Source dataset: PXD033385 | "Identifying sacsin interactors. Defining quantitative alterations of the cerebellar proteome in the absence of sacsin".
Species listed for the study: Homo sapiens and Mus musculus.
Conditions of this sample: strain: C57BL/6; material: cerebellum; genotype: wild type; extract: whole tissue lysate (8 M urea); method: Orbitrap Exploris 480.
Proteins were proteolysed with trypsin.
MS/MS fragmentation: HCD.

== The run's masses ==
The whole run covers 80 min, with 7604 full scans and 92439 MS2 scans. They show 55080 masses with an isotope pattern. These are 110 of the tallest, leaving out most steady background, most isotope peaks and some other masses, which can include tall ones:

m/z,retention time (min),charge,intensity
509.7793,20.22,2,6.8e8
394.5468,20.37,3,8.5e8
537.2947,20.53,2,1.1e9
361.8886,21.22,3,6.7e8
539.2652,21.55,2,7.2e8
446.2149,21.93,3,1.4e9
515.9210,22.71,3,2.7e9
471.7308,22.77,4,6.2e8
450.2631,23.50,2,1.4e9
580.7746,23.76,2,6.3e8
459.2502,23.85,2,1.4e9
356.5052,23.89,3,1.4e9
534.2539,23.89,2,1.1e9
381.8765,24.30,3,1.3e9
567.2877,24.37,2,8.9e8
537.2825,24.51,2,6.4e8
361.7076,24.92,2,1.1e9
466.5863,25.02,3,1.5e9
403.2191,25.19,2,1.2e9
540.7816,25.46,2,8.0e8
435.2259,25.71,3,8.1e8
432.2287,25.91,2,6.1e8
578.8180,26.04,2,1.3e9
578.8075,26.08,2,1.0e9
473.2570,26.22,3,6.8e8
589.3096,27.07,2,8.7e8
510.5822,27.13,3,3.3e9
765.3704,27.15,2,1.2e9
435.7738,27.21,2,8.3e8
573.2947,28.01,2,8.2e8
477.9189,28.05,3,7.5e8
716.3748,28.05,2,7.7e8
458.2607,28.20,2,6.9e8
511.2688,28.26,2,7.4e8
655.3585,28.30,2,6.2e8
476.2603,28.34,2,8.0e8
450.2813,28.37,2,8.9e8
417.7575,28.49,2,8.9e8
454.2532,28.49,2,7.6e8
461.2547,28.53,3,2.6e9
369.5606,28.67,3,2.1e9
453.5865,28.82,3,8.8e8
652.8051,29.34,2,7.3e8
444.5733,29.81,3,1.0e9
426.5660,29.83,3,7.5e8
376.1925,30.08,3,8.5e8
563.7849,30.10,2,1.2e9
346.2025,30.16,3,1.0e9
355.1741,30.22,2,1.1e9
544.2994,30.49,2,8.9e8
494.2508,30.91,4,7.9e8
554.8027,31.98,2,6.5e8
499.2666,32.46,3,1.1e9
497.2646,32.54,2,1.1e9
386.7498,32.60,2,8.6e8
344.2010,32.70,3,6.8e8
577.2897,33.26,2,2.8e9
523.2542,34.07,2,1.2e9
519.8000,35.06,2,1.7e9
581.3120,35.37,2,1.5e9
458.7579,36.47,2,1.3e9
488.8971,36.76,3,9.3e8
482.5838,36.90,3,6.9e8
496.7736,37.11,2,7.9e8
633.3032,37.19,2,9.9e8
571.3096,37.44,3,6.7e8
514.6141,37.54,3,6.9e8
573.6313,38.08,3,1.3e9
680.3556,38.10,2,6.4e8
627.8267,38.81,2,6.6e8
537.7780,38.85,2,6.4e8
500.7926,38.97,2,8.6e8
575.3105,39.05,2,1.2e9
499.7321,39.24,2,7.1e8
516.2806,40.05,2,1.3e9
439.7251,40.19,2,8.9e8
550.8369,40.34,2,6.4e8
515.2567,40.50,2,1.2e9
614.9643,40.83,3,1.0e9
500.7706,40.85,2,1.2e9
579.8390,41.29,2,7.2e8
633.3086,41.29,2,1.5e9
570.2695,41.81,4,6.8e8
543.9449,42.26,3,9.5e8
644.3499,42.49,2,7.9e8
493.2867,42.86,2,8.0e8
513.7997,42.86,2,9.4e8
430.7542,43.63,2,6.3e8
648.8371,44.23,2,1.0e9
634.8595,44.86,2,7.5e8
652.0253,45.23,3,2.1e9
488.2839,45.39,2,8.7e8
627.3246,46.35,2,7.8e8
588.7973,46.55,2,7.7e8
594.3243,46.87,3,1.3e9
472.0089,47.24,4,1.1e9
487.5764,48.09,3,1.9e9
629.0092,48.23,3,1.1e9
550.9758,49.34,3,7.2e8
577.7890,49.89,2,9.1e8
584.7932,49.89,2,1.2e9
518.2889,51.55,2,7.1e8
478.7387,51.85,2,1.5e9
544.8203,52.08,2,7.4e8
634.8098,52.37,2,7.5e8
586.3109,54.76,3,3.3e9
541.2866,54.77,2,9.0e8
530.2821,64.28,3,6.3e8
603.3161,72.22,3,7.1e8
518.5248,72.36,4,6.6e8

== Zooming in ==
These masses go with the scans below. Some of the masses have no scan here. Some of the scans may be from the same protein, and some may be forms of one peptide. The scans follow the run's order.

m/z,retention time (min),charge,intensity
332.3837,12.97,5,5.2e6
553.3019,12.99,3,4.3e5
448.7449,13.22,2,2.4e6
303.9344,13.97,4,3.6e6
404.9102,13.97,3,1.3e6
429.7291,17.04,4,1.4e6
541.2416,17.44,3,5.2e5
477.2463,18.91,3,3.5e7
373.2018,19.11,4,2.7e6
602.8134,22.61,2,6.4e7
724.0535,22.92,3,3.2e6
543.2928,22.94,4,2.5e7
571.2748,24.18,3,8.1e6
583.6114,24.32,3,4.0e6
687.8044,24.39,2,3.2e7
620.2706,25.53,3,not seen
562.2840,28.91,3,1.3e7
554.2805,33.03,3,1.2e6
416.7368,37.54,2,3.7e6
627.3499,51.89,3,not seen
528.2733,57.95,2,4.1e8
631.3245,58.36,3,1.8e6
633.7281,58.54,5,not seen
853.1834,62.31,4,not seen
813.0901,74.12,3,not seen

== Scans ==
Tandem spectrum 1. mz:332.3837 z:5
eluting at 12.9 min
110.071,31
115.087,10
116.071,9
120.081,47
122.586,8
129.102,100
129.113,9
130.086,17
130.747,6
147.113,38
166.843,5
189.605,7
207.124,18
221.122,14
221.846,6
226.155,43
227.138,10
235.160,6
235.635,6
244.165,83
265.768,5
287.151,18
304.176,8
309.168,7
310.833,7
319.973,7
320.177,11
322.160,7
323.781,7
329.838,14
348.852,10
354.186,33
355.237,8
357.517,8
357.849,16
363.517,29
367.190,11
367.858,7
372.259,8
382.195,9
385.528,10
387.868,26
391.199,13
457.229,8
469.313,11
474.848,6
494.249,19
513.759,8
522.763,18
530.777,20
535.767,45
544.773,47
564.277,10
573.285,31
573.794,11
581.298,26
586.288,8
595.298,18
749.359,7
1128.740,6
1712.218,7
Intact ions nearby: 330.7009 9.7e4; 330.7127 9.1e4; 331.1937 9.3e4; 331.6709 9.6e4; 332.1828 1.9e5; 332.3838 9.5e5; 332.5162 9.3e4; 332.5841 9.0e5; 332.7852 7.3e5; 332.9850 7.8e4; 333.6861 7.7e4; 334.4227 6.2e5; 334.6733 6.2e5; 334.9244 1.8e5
ID: FRHGFREGTTPKPK (99%)
Explained peaks: 147.113 -> y1 +K; 244.165 -> y2 +P; 122.586 -> y2 2+; 372.259 -> y3 +K; 469.313 -> y4 +P; 235.160 -> y4 2+; 304.176 -> b2 +FR; 221.122 -> b3 2+ +H; 494.249 -> b8 2+; 329.838 -> b8 3+; 544.773 -> b9 2+ +T; 363.517 -> b9 3+; 595.298 -> b10 2+ +T; 129.102 -> y1-H2O; 130.086 -> y1-NH3; 226.155 -> y2-H2O; 227.138 -> y2-NH3; 355.237 -> y3-NH3; 287.151 -> b2-NH3; 457.229 -> b7-NH3 2+; 535.767 -> b9-H2O 2+; 586.288 -> b10-H2O 2+; 110.071 -> Imm-H; 120.081 -> Imm-F; 129.113 -> Imm-R

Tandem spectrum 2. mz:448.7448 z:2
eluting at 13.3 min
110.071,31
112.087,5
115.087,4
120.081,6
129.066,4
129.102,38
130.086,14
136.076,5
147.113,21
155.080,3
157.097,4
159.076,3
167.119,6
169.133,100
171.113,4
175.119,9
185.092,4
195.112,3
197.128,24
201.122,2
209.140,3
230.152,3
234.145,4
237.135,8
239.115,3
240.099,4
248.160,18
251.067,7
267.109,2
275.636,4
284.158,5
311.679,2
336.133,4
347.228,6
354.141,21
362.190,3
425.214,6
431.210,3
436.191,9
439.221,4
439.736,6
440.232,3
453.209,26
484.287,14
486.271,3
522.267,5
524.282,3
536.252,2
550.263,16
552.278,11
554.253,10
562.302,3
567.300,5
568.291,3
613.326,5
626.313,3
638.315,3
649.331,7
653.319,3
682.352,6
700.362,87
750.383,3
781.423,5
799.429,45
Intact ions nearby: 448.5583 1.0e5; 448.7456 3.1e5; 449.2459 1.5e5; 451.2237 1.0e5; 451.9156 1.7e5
ID: PVSEHVTK (99%)
Explained peaks: 147.113 -> y1 +K; 248.160 -> y2 +T; 347.228 -> y3 +V; 484.287 -> y4 +H; 613.326 -> y5 +E; 700.362 -> y6 +S; 799.429 -> y7 +V; 197.128 -> b2 +PV; 284.158 -> b3 +S; 550.263 -> b5 +EH; 275.636 -> b5 2+; 649.331 -> b6 +V; 750.383 -> b7 +T; 129.102 -> y1-H2O; 130.086 -> y1-NH3; 230.152 -> y2-H2O; 682.352 -> y6-H2O; 781.423 -> y7-H2O; 169.133 -> a2; 522.267 -> a5; 439.736 -> precursor-H2O 2+; 440.232 -> precursor-NH3 2+; 201.122 -> int VT; 209.140 -> int HV-CO; 237.135 -> int HV; 239.115 -> int EH-CO; 267.109 -> int EH; 336.133 -> int SEH-H2O; 354.141 -> int SEH; 453.209 -> int VSEH; 110.071 -> Imm-H

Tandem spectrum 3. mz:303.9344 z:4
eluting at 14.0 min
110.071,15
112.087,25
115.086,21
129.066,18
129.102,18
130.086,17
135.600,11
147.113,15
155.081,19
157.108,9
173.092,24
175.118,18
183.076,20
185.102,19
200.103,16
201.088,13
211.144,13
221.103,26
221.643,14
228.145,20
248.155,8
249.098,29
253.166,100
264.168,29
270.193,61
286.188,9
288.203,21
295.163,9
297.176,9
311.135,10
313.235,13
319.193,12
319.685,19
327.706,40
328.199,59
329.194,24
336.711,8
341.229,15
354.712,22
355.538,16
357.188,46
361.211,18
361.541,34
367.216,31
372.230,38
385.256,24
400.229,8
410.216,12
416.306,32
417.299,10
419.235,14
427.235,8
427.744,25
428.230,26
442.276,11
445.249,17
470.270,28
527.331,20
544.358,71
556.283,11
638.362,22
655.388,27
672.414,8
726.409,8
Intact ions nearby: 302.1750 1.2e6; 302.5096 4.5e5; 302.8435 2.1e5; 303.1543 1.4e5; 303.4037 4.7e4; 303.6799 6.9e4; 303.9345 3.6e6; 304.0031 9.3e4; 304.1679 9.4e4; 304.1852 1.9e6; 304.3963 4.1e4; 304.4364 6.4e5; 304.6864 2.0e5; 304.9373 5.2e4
ID: LRAEAQQLRK (99%)
Explained peaks: 147.113 -> y1 +K; 544.358 -> y4 +QLR; 672.414 -> y5 +Q; 336.711 -> y5 2+; 372.230 -> y6 2+ +A; 367.216 -> y9 3+ +RAE; 270.193 -> b2 +LR; 135.600 -> b2 2+; 341.229 -> b3 +A; 470.270 -> b4 +E; 129.102 -> y1-H2O; 130.086 -> y1-NH3; 286.188 -> y2-NH3; 527.331 -> y4-NH3; 264.168 -> y4-NH3 2+; 655.388 -> y5-NH3; 328.199 -> y5-NH3 2+; 427.744 -> y7-H2O 2+; 253.166 -> b2-NH3; 313.235 -> a3; 442.276 -> a4; 173.092 -> int AE-CO; 183.076 -> int AE-H2O; 200.103 -> int AQ; 201.088 -> int AE; 228.145 -> int RA; 357.188 -> int RAE; 112.087 -> Imm-R-NH3

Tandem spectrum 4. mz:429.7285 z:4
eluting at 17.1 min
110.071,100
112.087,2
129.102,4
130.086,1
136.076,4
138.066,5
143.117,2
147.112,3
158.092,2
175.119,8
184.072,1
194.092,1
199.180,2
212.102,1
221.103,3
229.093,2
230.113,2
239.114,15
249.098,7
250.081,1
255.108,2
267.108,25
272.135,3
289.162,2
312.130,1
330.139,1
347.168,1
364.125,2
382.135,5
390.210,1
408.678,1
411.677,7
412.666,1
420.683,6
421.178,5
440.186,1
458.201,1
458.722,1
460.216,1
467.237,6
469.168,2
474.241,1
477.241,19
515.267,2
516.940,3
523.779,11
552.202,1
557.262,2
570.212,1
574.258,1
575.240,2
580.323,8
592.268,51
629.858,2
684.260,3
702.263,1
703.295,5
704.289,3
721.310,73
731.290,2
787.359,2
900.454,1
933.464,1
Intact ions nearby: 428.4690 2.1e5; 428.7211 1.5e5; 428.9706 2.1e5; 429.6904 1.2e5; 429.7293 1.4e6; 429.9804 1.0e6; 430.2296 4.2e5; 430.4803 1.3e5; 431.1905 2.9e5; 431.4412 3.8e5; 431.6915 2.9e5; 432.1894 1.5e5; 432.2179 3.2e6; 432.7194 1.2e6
ID: NNTQVLINC[Carbamidomethyl]RNNKK (90%)
Explained peaks: 147.112 -> y1 +K; 933.464 -> y7; 467.237 -> y7 2+; 523.779 -> y8 2+ +I; 580.323 -> y9 2+ +L; 629.858 -> y10 2+ +V; 229.093 -> b2 +NN; 330.139 -> b3 +T; 458.201 -> b4 +Q; 557.262 -> b5 +V; 129.102 -> y1-H2O; 130.086 -> y1-NH3; 458.722 -> y7-NH3 2+; 515.267 -> y8-NH3 2+; 312.130 -> b3-H2O; 440.186 -> b4-H2O; 112.087 -> Imm-R-NH3

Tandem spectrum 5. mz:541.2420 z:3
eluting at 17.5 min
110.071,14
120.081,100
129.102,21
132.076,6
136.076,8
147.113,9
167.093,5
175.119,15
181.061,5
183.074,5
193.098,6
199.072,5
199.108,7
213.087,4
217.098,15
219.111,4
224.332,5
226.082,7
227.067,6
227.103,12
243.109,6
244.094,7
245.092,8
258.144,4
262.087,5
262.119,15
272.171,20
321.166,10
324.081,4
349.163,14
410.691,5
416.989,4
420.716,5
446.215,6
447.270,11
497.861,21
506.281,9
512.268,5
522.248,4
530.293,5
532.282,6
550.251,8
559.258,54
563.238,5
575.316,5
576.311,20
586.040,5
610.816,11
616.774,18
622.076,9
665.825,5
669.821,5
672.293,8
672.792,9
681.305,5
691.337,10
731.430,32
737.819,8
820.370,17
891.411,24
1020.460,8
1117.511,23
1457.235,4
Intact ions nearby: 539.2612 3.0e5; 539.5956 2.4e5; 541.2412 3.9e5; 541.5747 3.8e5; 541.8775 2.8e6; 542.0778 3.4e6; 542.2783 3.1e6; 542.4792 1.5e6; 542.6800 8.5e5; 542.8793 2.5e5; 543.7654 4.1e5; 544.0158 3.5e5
ID: FNQDPEAEDEGRSK (99%)
Explained peaks: 147.113 -> y1 +K; 447.270 -> y4 +GRS; 576.311 -> y5 +E; 691.337 -> y6 +D; 820.370 -> y7 +E; 410.691 -> y7 2+; 891.411 -> y8 +A; 446.215 -> y8 2+; 1020.460 -> y9 +E; 1117.511 -> y10 +P; 559.258 -> y10 2+; 616.774 -> y11 2+ +D; 737.819 -> y13 2+ +NQ; 262.119 -> b2 +FN; 129.102 -> y1-H2O; 550.251 -> y10-H2O 2+; 672.293 -> y12-NH3 2+; 245.092 -> b2-NH3; 199.108 -> int PE-CO; 213.087 -> int DP; 227.103 -> int PE; 243.109 -> int NQ; 244.094 -> int QD; 120.081 -> Imm-F; 672.792 -> y12-NH3 2+ M+1

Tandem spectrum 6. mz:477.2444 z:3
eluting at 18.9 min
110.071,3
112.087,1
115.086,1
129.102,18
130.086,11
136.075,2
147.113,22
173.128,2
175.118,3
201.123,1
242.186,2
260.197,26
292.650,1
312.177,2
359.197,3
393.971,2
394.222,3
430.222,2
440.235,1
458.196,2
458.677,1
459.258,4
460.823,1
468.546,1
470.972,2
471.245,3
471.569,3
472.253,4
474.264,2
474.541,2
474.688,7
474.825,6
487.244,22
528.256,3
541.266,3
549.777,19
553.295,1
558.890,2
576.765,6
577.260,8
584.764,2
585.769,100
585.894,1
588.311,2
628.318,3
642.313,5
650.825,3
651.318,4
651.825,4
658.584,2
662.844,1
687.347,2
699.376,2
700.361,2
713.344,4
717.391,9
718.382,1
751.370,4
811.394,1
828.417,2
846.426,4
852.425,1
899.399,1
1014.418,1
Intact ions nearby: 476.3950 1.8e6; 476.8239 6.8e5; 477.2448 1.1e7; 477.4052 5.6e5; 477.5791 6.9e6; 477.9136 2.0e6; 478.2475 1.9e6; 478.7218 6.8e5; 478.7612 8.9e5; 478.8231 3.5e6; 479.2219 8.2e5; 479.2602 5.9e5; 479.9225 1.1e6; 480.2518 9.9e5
ID: no peptide assigned

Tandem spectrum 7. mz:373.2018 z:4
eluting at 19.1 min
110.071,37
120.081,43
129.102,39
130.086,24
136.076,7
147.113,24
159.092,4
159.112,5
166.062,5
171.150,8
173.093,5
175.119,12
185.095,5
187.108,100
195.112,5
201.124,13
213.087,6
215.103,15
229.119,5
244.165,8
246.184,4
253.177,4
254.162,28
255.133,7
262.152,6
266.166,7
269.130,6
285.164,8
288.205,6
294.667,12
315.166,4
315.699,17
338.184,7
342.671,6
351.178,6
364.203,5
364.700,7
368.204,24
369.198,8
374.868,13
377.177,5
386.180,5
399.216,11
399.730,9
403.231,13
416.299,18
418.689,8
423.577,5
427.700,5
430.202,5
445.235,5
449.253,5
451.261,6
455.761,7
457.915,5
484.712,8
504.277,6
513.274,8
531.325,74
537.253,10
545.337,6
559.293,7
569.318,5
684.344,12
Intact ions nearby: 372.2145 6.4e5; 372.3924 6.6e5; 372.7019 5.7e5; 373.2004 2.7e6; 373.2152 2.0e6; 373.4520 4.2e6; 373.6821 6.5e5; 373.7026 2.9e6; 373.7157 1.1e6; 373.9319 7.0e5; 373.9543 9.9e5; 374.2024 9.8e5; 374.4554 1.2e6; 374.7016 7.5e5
ID: RPNPDILDHERK (99%)
Explained peaks: 147.113 -> y1 +K; 569.318 -> y4 +HER; 285.164 -> y4 2+; 684.344 -> y5 +D; 342.671 -> y5 2+; 399.216 -> y6 2+ +L; 455.761 -> y7 2+ +I; 513.274 -> y8 2+ +D; 374.868 -> y9 3+ +P; 445.235 -> y11 3+ +PN; 254.162 -> b2 +RP; 368.204 -> b3 +N; 129.102 -> y1-H2O; 130.086 -> y1-NH3; 504.277 -> y8-H2O 2+; 351.178 -> b3-NH3; 338.184 -> b6-H2O 2+; 110.071 -> Imm-H

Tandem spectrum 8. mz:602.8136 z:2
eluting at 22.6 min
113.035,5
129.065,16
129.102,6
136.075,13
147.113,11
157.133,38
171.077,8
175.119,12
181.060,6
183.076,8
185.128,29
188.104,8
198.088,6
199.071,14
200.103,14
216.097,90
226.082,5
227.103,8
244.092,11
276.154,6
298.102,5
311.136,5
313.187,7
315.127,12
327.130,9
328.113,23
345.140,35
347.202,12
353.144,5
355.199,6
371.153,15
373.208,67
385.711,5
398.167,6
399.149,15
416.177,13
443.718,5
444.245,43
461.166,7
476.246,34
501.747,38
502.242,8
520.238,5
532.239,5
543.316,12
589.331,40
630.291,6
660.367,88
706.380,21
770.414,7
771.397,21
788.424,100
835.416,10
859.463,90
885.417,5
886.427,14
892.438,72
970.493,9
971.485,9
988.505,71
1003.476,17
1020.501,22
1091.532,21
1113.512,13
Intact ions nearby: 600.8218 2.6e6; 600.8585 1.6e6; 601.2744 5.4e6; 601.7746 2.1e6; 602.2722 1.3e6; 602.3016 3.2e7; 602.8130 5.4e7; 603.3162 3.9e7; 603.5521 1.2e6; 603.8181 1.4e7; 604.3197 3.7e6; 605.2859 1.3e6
ID: LAQGEYVAPEK (99%)
Explained peaks: 147.113 -> y1 +K; 276.154 -> y2 +E; 373.208 -> y3 +P; 444.245 -> y4 +A; 543.316 -> y5 +V; 706.380 -> y6 +Y; 835.416 -> y7 +E; 892.438 -> y8 +G; 1020.501 -> y9 +Q; 1091.532 -> y10 +A; 185.128 -> b2 +LA; 313.187 -> b3 +Q; 129.102 -> y1-H2O; 355.199 -> y3-H2O; 1003.476 -> y9-NH3; 501.747 -> y9-H2O 2+; 502.242 -> y9-NH3 2+; 157.133 -> a2; 315.127 -> int QGE; 136.075 -> Imm-Y
Probably mixed in: TNEAQAIETAR [z=2] - 175.119 -> y1; 216.097 -> b2; 345.140 -> b3; 347.202 -> y3; 416.177 -> b4; 476.246 -> y4; 589.331 -> y5; 660.367 -> y6; 788.424 -> y7; 859.463 -> y8; 988.505 -> y9

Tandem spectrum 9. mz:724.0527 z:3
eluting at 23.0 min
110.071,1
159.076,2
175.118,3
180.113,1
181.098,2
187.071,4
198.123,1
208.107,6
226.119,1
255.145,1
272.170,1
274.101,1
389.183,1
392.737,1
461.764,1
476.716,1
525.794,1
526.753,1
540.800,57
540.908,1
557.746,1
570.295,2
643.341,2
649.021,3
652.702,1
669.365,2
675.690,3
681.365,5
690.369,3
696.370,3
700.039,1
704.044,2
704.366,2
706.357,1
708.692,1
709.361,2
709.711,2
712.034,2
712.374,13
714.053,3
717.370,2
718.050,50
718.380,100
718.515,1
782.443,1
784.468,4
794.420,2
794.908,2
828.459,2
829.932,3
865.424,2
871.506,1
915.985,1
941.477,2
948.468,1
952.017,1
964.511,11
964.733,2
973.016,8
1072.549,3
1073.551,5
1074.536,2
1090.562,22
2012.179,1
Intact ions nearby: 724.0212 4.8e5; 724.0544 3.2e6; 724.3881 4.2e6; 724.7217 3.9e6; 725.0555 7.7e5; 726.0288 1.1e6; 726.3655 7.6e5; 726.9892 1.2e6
ID: QPPTAAGRPVDASPRVPGGSPR (90%)
Explained peaks: 175.118 -> y1 +R; 272.170 -> y2 +P; 570.295 -> y6; 669.365 -> y7 +V; 461.764 -> y9 2+ +PR; 540.800 -> y11 2+ +AS; 696.370 -> y14 2+ +PVD; 973.016 -> y20 2+; 681.365 -> y21 3+ +P; 226.119 -> b2 +QP; 1090.562 -> b11; 255.145 -> y2-NH3; 794.420 -> y16-NH3 2+; 829.932 -> y17-NH3 2+; 915.985 -> y19-NH3 2+; 964.511 -> y20-NH3 2+; 208.107 -> b2-H2O; 1072.549 -> b11-H2O; 941.477 -> b20-NH3 2+; 198.123 -> a2; 718.050 -> precursor-H2O 3+; 718.380 -> precursor-NH3 3+; 159.076 -> int AS; 187.071 -> int DA; 274.101 -> int DAS

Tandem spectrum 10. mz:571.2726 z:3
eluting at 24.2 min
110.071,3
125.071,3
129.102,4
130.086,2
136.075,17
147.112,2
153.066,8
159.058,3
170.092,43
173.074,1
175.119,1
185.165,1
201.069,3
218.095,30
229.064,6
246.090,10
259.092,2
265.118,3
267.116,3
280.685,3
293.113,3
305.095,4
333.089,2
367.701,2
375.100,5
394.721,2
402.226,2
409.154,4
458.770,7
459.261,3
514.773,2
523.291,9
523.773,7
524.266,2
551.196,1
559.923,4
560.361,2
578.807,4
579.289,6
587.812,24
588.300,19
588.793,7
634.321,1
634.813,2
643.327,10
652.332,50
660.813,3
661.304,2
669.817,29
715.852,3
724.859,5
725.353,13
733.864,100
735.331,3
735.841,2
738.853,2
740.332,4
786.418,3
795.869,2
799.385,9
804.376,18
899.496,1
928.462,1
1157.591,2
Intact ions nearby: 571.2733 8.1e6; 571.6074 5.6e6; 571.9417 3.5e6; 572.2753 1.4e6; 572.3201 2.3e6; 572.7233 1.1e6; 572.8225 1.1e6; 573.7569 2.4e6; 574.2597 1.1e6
ID: NMYEEEINETRRK (99%)
Explained peaks: 147.112 -> y1 +K; 560.361 -> y4 +TRR; 280.685 -> y4 2+; 402.226 -> y6 2+ +NE; 458.770 -> y7 2+ +I; 523.291 -> y8 2+ +E; 587.812 -> y9 2+ +E; 652.332 -> y10 2+ +E; 733.864 -> y11 2+ +Y; 799.385 -> y12 2+ +M; 246.090 -> b2 +NM; 409.154 -> b3 +Y; 129.102 -> y1-H2O; 130.086 -> y1-NH3; 786.418 -> y6-NH3; 899.496 -> y7-NH3; 514.773 -> y8-NH3 2+; 1157.591 -> y9-NH3; 578.807 -> y9-H2O 2+; 643.327 -> y10-H2O 2+; 724.859 -> y11-H2O 2+; 725.353 -> y11-NH3 2+; 229.064 -> b2-NH3; 218.095 -> a2; 259.092 -> int EE; 265.118 -> int YE-CO; 293.113 -> int YE; 551.196 -> int YEEE; 136.075 -> Imm-Y

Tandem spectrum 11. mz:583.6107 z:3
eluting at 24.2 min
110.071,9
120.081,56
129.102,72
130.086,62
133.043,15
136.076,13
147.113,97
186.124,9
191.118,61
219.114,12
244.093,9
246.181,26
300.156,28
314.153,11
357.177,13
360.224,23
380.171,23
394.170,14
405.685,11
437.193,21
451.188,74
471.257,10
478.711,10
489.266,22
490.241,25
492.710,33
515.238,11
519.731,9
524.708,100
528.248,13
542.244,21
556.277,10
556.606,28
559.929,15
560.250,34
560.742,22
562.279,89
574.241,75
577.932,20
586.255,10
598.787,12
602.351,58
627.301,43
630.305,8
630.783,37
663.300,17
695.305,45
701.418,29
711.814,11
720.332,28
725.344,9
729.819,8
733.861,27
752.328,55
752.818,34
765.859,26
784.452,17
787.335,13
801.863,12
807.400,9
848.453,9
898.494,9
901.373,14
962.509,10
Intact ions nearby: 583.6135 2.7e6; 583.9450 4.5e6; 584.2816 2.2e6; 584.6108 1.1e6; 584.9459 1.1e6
ID: AFDRHC[Carbamidomethyl]NM[Oxidation]VLENVK (99%)
Explained peaks: 147.113 -> y1 +K; 246.181 -> y2 +V; 360.224 -> y3 +N; 489.266 -> y4 +E; 602.351 -> y5 +L; 701.418 -> y6 +V; 848.453 -> y7 +M[Oxidation]; 765.859 -> y12 2+; 559.929 -> y13 3+ +F; 219.114 -> b2 +AF; 490.241 -> b4 +DR; 627.301 -> b5 +H; 314.153 -> b5 2+; 787.335 -> b6 +C[Carbamidomethyl]; 394.170 -> b6 2+; 901.373 -> b7 +N; 451.188 -> b7 2+; 524.708 -> b8 2+ +M[Oxidation]; 574.241 -> b9 2+ +V; 630.783 -> b10 2+ +L; 695.305 -> b11 2+ +E; 752.328 -> b12 2+ +N; 801.863 -> b13 2+ +V; 129.102 -> y1-H2O; 130.086 -> y1-NH3; 471.257 -> y4-H2O; 784.452 -> y7-CH4SO; 898.494 -> y8-CH4SO; 733.861 -> y12-CH4SO 2+; 191.118 -> a2; 562.279 -> precursor-CH4SO 3+; 577.932 -> precursor-NH3 3+; 244.093 -> int EN; 357.177 -> int LEN; 110.071 -> Imm-H; 120.081 -> Imm-F; 133.043 -> Imm-C(cam)

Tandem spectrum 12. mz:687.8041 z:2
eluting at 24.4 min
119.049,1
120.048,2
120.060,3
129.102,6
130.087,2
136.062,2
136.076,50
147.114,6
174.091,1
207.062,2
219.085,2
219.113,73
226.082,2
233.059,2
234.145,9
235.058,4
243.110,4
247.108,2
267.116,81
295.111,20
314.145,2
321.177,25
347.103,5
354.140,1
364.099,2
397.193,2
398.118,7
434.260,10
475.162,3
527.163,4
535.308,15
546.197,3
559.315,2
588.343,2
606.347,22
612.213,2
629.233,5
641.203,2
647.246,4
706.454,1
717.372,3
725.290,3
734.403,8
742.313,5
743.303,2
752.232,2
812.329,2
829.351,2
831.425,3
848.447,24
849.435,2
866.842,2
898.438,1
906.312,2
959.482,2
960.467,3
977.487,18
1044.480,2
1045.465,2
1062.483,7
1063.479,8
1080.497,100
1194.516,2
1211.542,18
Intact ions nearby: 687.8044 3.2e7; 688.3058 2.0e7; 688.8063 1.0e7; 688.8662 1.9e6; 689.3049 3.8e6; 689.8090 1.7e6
ID: YMCENQATISSK (99%)
Explained peaks: 147.114 -> y1 +K; 234.145 -> y2 +S; 321.177 -> y3 +S; 434.260 -> y4 +I; 535.308 -> y5 +T; 606.347 -> y6 +A; 734.403 -> y7 +Q; 848.447 -> y8 +N; 977.487 -> y9 +E; 1080.497 -> y10 +C; 1211.542 -> y11 +M; 295.111 -> b2 +YM; 398.118 -> b3 +C; 527.163 -> b4 +E; 641.203 -> b5 +N; 129.102 -> y1-H2O; 130.087 -> y1-NH3; 717.372 -> y7-NH3; 831.425 -> y8-NH3; 959.482 -> y9-H2O; 960.467 -> y9-NH3; 1062.483 -> y10-H2O; 1063.479 -> y10-NH3; 1194.516 -> y11-NH3; 752.232 -> b6-NH3; 267.116 -> a2; 207.062 -> int MC-CO; 233.059 -> int CE; 235.058 -> int MC; 243.110 -> int NQ; 314.145 -> int NQA; 347.103 -> int CEN; 364.099 -> int MCE; 475.162 -> int CENQ; 136.076 -> Imm-Y

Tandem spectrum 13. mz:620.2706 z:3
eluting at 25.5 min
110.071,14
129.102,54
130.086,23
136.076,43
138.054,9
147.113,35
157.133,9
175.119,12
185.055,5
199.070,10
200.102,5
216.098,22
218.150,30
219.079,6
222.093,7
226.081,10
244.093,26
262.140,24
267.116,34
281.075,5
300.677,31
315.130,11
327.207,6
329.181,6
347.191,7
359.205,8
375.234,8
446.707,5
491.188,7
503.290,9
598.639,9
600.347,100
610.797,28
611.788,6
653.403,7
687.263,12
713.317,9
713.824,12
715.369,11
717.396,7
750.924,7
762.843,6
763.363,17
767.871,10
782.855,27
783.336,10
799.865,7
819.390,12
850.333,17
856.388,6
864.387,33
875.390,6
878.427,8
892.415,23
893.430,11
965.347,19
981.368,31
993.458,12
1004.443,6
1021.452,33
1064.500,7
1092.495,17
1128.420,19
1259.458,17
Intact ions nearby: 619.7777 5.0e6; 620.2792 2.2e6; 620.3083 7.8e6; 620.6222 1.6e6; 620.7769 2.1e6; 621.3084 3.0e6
ID: MYGRDNEDYDPQTVR (99%)
Explained peaks: 175.119 -> y1 +R; 375.234 -> y3 +TV; 503.290 -> y4 +Q; 600.347 -> y5 +P; 300.677 -> y5 2+; 715.369 -> y6 +D; 878.427 -> y7 +Y; 993.458 -> y8 +D; 782.855 -> y13 2+; 864.387 -> y14 2+ +Y; 981.368 -> b8; 491.188 -> b8 2+; 1259.458 -> b10 +YD; 267.116 -> a2; 329.181 -> int QTV; 136.076 -> Imm-Y

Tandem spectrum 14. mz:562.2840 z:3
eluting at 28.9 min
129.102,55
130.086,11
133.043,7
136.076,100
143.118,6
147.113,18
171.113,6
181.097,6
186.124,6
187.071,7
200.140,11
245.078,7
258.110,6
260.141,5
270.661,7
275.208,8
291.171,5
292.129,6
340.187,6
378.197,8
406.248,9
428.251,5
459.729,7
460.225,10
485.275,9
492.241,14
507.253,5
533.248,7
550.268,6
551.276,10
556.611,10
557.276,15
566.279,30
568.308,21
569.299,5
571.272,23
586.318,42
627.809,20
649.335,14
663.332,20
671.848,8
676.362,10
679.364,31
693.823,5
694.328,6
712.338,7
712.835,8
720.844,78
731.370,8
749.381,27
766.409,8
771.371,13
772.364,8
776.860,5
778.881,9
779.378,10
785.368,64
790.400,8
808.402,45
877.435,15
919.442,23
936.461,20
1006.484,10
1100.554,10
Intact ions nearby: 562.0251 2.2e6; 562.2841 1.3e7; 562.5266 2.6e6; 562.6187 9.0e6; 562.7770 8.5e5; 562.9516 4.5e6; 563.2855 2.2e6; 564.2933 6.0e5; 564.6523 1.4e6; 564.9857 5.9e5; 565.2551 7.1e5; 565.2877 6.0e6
ID: KGIEGTYQELC[Carbamidomethyl]MKK (99%)
Explained peaks: 147.113 -> y1 +K; 275.208 -> y2 +K; 406.248 -> y3 +M; 566.279 -> y4 +C[Carbamidomethyl]; 679.364 -> y5 +L; 340.187 -> y5 2+; 808.402 -> y6 +E; 936.461 -> y7 +Q; 550.268 -> y8 2+ +Y; 693.823 -> y11 2+ +EGT; 778.881 -> y13 2+ +GI; 186.124 -> b2 +KG; 428.251 -> b4 +IE; 485.275 -> b5 +G; 586.318 -> b6 +T; 749.381 -> b7 +Y; 877.435 -> b8 +Q; 1006.484 -> b9 +E; 129.102 -> y1-H2O; 130.086 -> y1-NH3; 790.400 -> y6-H2O; 919.442 -> y7-NH3; 459.729 -> y7-H2O 2+; 460.225 -> y7-NH3 2+; 568.308 -> b6-H2O; 569.299 -> b6-NH3; 731.370 -> b7-H2O; 551.276 -> b10-H2O 2+; 556.611 -> precursor-NH3 3+; 143.118 -> int GI-CO; 171.113 -> int GI; 187.071 -> int EG; 258.110 -> int QE; 260.141 -> int MK; 292.129 -> int YQ; 133.043 -> Imm-C(cam); 136.076 -> Imm-Y; 694.328 -> y11 2+ M+1; 779.378 -> y13 2+ M+1

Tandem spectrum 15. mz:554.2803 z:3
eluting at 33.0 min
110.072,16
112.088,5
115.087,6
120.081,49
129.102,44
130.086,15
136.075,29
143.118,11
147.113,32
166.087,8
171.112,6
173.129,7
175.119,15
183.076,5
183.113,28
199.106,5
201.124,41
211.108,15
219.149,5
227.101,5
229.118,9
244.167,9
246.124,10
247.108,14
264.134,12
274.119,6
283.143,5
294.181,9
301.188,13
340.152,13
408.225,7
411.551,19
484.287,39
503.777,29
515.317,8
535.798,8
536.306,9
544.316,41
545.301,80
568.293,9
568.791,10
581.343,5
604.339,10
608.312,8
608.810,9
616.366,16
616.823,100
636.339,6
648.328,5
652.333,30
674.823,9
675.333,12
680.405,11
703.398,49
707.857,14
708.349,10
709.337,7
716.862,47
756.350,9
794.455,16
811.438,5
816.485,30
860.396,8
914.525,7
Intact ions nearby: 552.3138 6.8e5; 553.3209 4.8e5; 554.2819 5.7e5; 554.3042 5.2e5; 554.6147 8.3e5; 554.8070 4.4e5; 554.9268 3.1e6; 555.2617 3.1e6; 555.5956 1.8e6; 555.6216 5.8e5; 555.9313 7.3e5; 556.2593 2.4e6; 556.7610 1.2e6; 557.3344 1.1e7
ID: EVEAPEVRDQGYLR (99%)
Explained peaks: 175.119 -> y1 +R; 636.339 -> y5; 503.777 -> y8 2+ +VRD; 568.293 -> y9 2+ +E; 616.823 -> y10 2+ +P; 652.333 -> y11 2+ +A; 716.862 -> y12 2+ +E; 229.118 -> b2 +EV; 608.312 -> y10-NH3 2+; 707.857 -> y12-H2O 2+; 708.349 -> y12-NH3 2+; 211.108 -> b2-H2O; 340.152 -> b3-H2O; 201.124 -> a2; 112.088 -> Imm-R-NH3; 136.075 -> Imm-Y; 568.791 -> y9 2+ M+1; 608.810 -> y10-NH3 2+ M+1

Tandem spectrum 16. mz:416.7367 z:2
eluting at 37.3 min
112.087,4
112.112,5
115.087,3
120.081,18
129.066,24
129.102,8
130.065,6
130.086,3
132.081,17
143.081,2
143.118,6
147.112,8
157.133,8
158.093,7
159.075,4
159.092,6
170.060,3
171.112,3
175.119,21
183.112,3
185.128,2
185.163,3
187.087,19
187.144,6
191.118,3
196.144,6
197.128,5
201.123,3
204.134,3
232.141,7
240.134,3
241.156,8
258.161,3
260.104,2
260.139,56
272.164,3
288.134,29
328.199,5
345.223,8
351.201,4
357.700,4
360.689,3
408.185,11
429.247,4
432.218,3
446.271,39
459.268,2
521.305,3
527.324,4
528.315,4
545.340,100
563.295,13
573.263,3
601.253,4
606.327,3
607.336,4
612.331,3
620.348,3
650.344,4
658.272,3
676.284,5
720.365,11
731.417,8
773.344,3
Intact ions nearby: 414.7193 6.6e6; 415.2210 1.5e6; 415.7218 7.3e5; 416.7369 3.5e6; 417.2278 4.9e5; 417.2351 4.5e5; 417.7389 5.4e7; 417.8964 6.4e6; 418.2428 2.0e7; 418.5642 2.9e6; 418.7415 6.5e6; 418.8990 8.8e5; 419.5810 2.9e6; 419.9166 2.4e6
ID: TWVTGLR (99%)
Explained peaks: 175.119 -> y1 +R; 345.223 -> y3 +GL; 446.271 -> y4 +T; 545.340 -> y5 +V; 731.417 -> y6 +W; 288.134 -> b2 +TW; 158.093 -> y1-NH3; 328.199 -> y3-NH3; 429.247 -> y4-NH3; 527.324 -> y5-H2O; 528.315 -> y5-NH3; 357.700 -> y6-NH3 2+; 260.139 -> a2; 143.118 -> int GL-CO; 159.075 -> int TG; 171.112 -> int GL; 183.112 -> int VT-H2O; 201.123 -> int VT; 112.087 -> Imm-R-NH3; 159.092 -> Imm-W

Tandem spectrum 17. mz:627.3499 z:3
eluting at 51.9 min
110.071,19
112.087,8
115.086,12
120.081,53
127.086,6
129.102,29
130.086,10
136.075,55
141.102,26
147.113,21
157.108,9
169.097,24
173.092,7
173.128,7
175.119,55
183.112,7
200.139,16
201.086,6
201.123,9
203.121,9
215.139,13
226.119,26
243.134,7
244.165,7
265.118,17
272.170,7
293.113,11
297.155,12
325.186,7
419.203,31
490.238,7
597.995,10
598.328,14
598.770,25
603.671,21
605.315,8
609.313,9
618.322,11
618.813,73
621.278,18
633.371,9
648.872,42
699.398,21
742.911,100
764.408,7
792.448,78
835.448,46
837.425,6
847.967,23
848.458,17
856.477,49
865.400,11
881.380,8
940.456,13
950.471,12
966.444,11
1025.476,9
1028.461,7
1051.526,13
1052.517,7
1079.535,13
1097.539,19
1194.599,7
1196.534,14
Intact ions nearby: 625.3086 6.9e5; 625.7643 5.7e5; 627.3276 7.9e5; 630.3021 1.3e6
ID: APQVSTPTLVEAARNLGR (90%)
Explained peaks: 175.119 -> y1 +R; 648.872 -> y12 2+; 699.398 -> y13 2+ +T; 742.911 -> y14 2+ +S; 792.448 -> y15 2+ +V; 856.477 -> y16 2+ +Q; 603.671 -> y17 3+ +P; 169.097 -> b2 +AP; 297.155 -> b3 +Q; 157.108 -> y1-H2O; 847.967 -> y16-NH3 2+; 141.102 -> a2; 325.186 -> int PQV; 112.087 -> Imm-R-NH3

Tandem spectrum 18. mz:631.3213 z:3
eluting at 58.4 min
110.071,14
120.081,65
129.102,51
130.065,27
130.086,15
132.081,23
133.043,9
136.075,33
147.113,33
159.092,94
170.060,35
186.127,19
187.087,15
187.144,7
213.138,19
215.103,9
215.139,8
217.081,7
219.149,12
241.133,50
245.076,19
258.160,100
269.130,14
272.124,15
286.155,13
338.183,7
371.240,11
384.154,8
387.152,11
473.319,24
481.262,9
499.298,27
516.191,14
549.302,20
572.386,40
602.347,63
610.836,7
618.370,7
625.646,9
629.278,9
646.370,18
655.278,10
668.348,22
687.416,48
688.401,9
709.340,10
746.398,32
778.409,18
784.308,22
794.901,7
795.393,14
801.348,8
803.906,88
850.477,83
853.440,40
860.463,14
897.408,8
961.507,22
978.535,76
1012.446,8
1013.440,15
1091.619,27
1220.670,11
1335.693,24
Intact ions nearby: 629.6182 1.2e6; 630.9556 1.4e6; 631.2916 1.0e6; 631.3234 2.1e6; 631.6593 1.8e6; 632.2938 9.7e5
ID: WVDGVDEIQYDVGRIK (99%)
Explained peaks: 147.113 -> y1 +K; 473.319 -> y4 +GRI; 572.386 -> y5 +V; 687.416 -> y6 +D; 850.477 -> y7 +Y; 978.535 -> y8 +Q; 1091.619 -> y9 +I; 1220.670 -> y10 +E; 610.836 -> y10 2+; 1335.693 -> y11 +D; 668.348 -> y11 2+; 746.398 -> y13 2+ +GV; 803.906 -> y14 2+ +D; 853.440 -> y15 2+ +V; 286.155 -> b2 +WV; 801.348 -> b7; 129.102 -> y1-H2O; 130.086 -> y1-NH3; 961.507 -> y8-NH3; 481.262 -> y8-NH3 2+; 794.901 -> y14-H2O 2+; 795.393 -> y14-NH3 2+; 258.160 -> a2; 625.646 -> precursor-NH3 3+; 215.103 -> int VD; 217.081 -> int DE-CO; 245.076 -> int DE; 272.124 -> int VDG; 387.152 -> int DGVD; 136.075 -> Imm-Y; 159.092 -> Imm-W

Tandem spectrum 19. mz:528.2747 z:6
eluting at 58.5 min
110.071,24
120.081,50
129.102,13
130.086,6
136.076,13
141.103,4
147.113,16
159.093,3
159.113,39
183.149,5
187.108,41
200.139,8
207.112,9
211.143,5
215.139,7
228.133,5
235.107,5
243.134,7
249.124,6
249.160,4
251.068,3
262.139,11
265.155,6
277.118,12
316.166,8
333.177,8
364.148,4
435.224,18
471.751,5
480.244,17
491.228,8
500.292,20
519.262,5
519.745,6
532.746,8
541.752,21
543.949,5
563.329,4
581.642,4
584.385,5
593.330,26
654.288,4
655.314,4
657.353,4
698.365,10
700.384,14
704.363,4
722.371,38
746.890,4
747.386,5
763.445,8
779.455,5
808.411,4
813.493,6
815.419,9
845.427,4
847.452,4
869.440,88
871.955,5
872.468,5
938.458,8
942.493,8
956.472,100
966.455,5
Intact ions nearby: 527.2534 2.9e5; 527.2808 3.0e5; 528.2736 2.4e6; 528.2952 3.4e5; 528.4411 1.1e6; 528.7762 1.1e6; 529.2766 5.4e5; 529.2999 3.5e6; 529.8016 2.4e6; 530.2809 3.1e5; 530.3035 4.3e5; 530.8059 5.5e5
ID: HTNATARDNTINLIHTFRDYLHYHIK (90%)
Explained peaks: 147.113 -> y1 +K; 746.890 -> y11 2+; 815.419 -> y12 2+ +H; 543.949 -> y12 3+; 871.955 -> y13 2+ +I; 581.642 -> y13 3+; 657.353 -> y15 3+ +NL; 491.228 -> b9 2+; 541.752 -> b10 2+ +T; 655.314 -> b12 2+ +IN; 129.102 -> y1-H2O; 130.086 -> y1-NH3; 532.746 -> b10-H2O 2+; 110.071 -> Imm-H; 120.081 -> Imm-F; 136.076 -> Imm-Y; 747.386 -> y11 2+ M+1
Probably mixed in: VSFELFADK [z=2] - 187.108 -> b2; 262.139 -> y2; 333.177 -> y3; 480.244 -> y4; 593.330 -> y5; 722.371 -> y6; 869.440 -> y7; 956.472 -> y8

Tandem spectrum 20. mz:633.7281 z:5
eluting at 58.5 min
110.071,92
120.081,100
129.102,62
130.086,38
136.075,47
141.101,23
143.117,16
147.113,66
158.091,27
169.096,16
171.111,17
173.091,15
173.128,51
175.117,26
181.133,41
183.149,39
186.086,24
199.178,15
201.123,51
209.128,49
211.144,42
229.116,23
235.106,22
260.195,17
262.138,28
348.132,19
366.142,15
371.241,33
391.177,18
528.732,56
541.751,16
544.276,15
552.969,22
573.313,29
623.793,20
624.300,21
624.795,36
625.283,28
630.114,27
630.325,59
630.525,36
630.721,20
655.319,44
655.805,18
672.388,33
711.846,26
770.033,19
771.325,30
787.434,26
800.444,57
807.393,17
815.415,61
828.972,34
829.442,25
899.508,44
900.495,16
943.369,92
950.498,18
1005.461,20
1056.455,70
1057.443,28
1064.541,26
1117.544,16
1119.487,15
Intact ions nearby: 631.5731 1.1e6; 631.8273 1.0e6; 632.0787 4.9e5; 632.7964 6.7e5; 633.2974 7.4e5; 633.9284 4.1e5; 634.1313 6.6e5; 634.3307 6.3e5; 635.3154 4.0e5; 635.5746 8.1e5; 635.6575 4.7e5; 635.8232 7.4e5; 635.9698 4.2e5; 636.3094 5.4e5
The same neutral mass as scan 19, at another charge and at about the same time. Shared peaks include scan 19's b10 2+, b12 2+, y1 and y12 2+.
ID: HTNATARDNTINLIHTFRDYLHYHIK (60%); else anything else (40%)
Explained peaks: 147.113 -> y1 +K; 260.195 -> y2 +I; 815.415 -> y12 2+; 541.751 -> b10 2+; 655.319 -> b12 2+ +IN; 711.846 -> b13 2+ +L; 129.102 -> y1-H2O; 130.086 -> y1-NH3; 630.325 -> precursor-NH3 5+; 110.071 -> Imm-H; 120.081 -> Imm-F; 136.075 -> Imm-Y; 630.525 -> precursor-NH3 5+ M+1; 630.721 -> precursor-NH3 5+ M+2

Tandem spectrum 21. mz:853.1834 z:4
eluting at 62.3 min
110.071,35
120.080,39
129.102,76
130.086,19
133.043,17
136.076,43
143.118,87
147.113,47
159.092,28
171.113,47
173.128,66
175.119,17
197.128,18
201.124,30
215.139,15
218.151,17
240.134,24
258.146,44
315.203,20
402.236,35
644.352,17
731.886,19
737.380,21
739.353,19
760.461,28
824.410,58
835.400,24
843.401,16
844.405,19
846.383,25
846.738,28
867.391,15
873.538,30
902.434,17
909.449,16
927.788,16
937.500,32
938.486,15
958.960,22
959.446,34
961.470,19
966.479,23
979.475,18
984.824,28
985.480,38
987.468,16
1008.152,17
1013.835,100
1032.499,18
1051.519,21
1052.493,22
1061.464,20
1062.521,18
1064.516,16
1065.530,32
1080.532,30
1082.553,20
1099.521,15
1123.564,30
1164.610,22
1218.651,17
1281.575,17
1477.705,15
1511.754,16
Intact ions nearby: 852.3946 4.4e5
ID: GLSISGNGPC[Carbamidomethyl]LGFRKPEQPYQWLSYQEVAK (90%)
Explained peaks: 147.113 -> y1 +K; 218.151 -> y2 +A; 737.380 -> y6; 824.410 -> y7 +S; 937.500 -> y8 +L; 1123.564 -> y9 +W; 1511.754 -> y12 +PYQ; 927.788 -> y23 3+; 984.824 -> y25 3+ +GN; 1013.835 -> y26 3+ +S; 1051.519 -> y27 3+ +I; 1080.532 -> y28 3+ +S; 171.113 -> b2 +GL; 258.146 -> b3 +S; 129.102 -> y1-H2O; 130.086 -> y1-NH3; 201.124 -> y2-NH3; 240.134 -> b3-H2O; 143.118 -> a2; 120.080 -> Imm-F; 133.043 -> Imm-C(cam); 136.076 -> Imm-Y; 159.092 -> Imm-W

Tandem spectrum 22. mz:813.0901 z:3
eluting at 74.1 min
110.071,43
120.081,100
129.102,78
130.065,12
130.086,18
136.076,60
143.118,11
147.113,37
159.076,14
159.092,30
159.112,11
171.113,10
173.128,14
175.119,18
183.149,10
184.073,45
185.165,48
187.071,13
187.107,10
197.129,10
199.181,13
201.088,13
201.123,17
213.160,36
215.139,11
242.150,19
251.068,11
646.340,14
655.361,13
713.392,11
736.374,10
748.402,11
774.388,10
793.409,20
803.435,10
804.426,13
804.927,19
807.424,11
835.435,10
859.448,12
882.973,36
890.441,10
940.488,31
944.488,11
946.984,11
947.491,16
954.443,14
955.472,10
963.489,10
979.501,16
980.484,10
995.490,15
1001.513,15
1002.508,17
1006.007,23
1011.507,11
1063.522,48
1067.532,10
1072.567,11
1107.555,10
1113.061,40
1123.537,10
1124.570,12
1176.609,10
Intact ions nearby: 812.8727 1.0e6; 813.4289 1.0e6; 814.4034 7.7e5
ID: VLVDMDGVLADFESGLLQGFRR (90%)
Explained peaks: 175.119 -> y1 +R; 655.361 -> y11 2+; 804.927 -> y14 2+ +LAD; 882.973 -> y16 2+ +GV; 940.488 -> y17 2+ +D; 1006.007 -> y18 2+ +M; 1063.522 -> y19 2+ +D; 1113.061 -> y20 2+ +V; 213.160 -> b2 +VL; 646.340 -> y5-NH3; 185.165 -> a2; 120.081 -> Imm-F

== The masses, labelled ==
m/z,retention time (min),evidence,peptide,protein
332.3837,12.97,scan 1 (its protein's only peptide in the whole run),FRHGFREGTTPKPK,Rpl37 (rests on one peptide)
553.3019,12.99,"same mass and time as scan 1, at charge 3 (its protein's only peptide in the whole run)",FRHGFREGTTPKPK,Rpl37 (rests on one peptide)
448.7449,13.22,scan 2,PVSEHVTK,Alb
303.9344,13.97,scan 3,LRAEAQQLRK,Cdc37
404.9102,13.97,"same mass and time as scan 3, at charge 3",LRAEAQQLRK,Cdc37
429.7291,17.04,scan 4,NNTQVLINC[Carbamidomethyl]RNNKK,Snrpd2
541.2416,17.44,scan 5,FNQDPEAEDEGRSK,Ate1
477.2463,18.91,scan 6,unlabelled,-
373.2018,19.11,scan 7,RPNPDILDHERK,Srrm2
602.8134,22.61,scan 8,LAQGEYVAPEK,Acsl6
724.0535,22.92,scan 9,QPPTAAGRPVDASPRVPGGSPR,Dync1li1
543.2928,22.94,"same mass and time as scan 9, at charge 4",QPPTAAGRPVDASPRVPGGSPR,Dync1li1
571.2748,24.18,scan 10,NMYEEEINETRRK,Lmnb1
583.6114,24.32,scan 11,AFDRHC[Carbamidomethyl]NM[Oxidation]VLENVK,Snrpd2
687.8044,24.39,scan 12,YMCENQATISSK,Alb
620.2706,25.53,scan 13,MYGRDNEDYDPQTVR,Usp9x
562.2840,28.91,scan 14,KGIEGTYQELC[Carbamidomethyl]MKK,Acsl6
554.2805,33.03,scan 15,EVEAPEVRDQGYLR,Trappc14
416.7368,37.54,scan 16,TWVTGLR,Plch2
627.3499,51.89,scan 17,APQVSTPTLVEAARNLGR,Alb
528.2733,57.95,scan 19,HTNATARDNTINLIHTFRDYLHYHIK,Arpc2
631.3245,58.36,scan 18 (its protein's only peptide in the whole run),WVDGVDEIQYDVGRIK,Stx16 (rests on one peptide)
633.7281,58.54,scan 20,HTNATARDNTINLIHTFRDYLHYHIK (uncertain),"Arpc2, if the peptide is right"
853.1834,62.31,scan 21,GLSISGNGPC[Carbamidomethyl]LGFRKPEQPYQWLSYQEVAK,Acsl6
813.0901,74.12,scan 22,VLVDMDGVLADFESGLLQGFRR,Nt5c

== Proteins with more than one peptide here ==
- Scans 2, 12 and 17: 3 peptides of Albumin (Alb, P07724). These scans cover residues 287-298, 439-456 and 492-499 of its 608 residues.
- Scans 4 and 11: 2 peptides of Small nuclear ribonucleoprotein Sm D2 (Snrpd2, P62317). These scans cover residues 38-51 and 58-71 of its 118 residues.
- Scans 8, 14 and 21: 3 peptides of Long-chain-fatty-acid--CoA ligase 6 (Acsl6, Q91WC3). These scans cover residues 99-128, 562-572 and 615-628 of its 697 residues.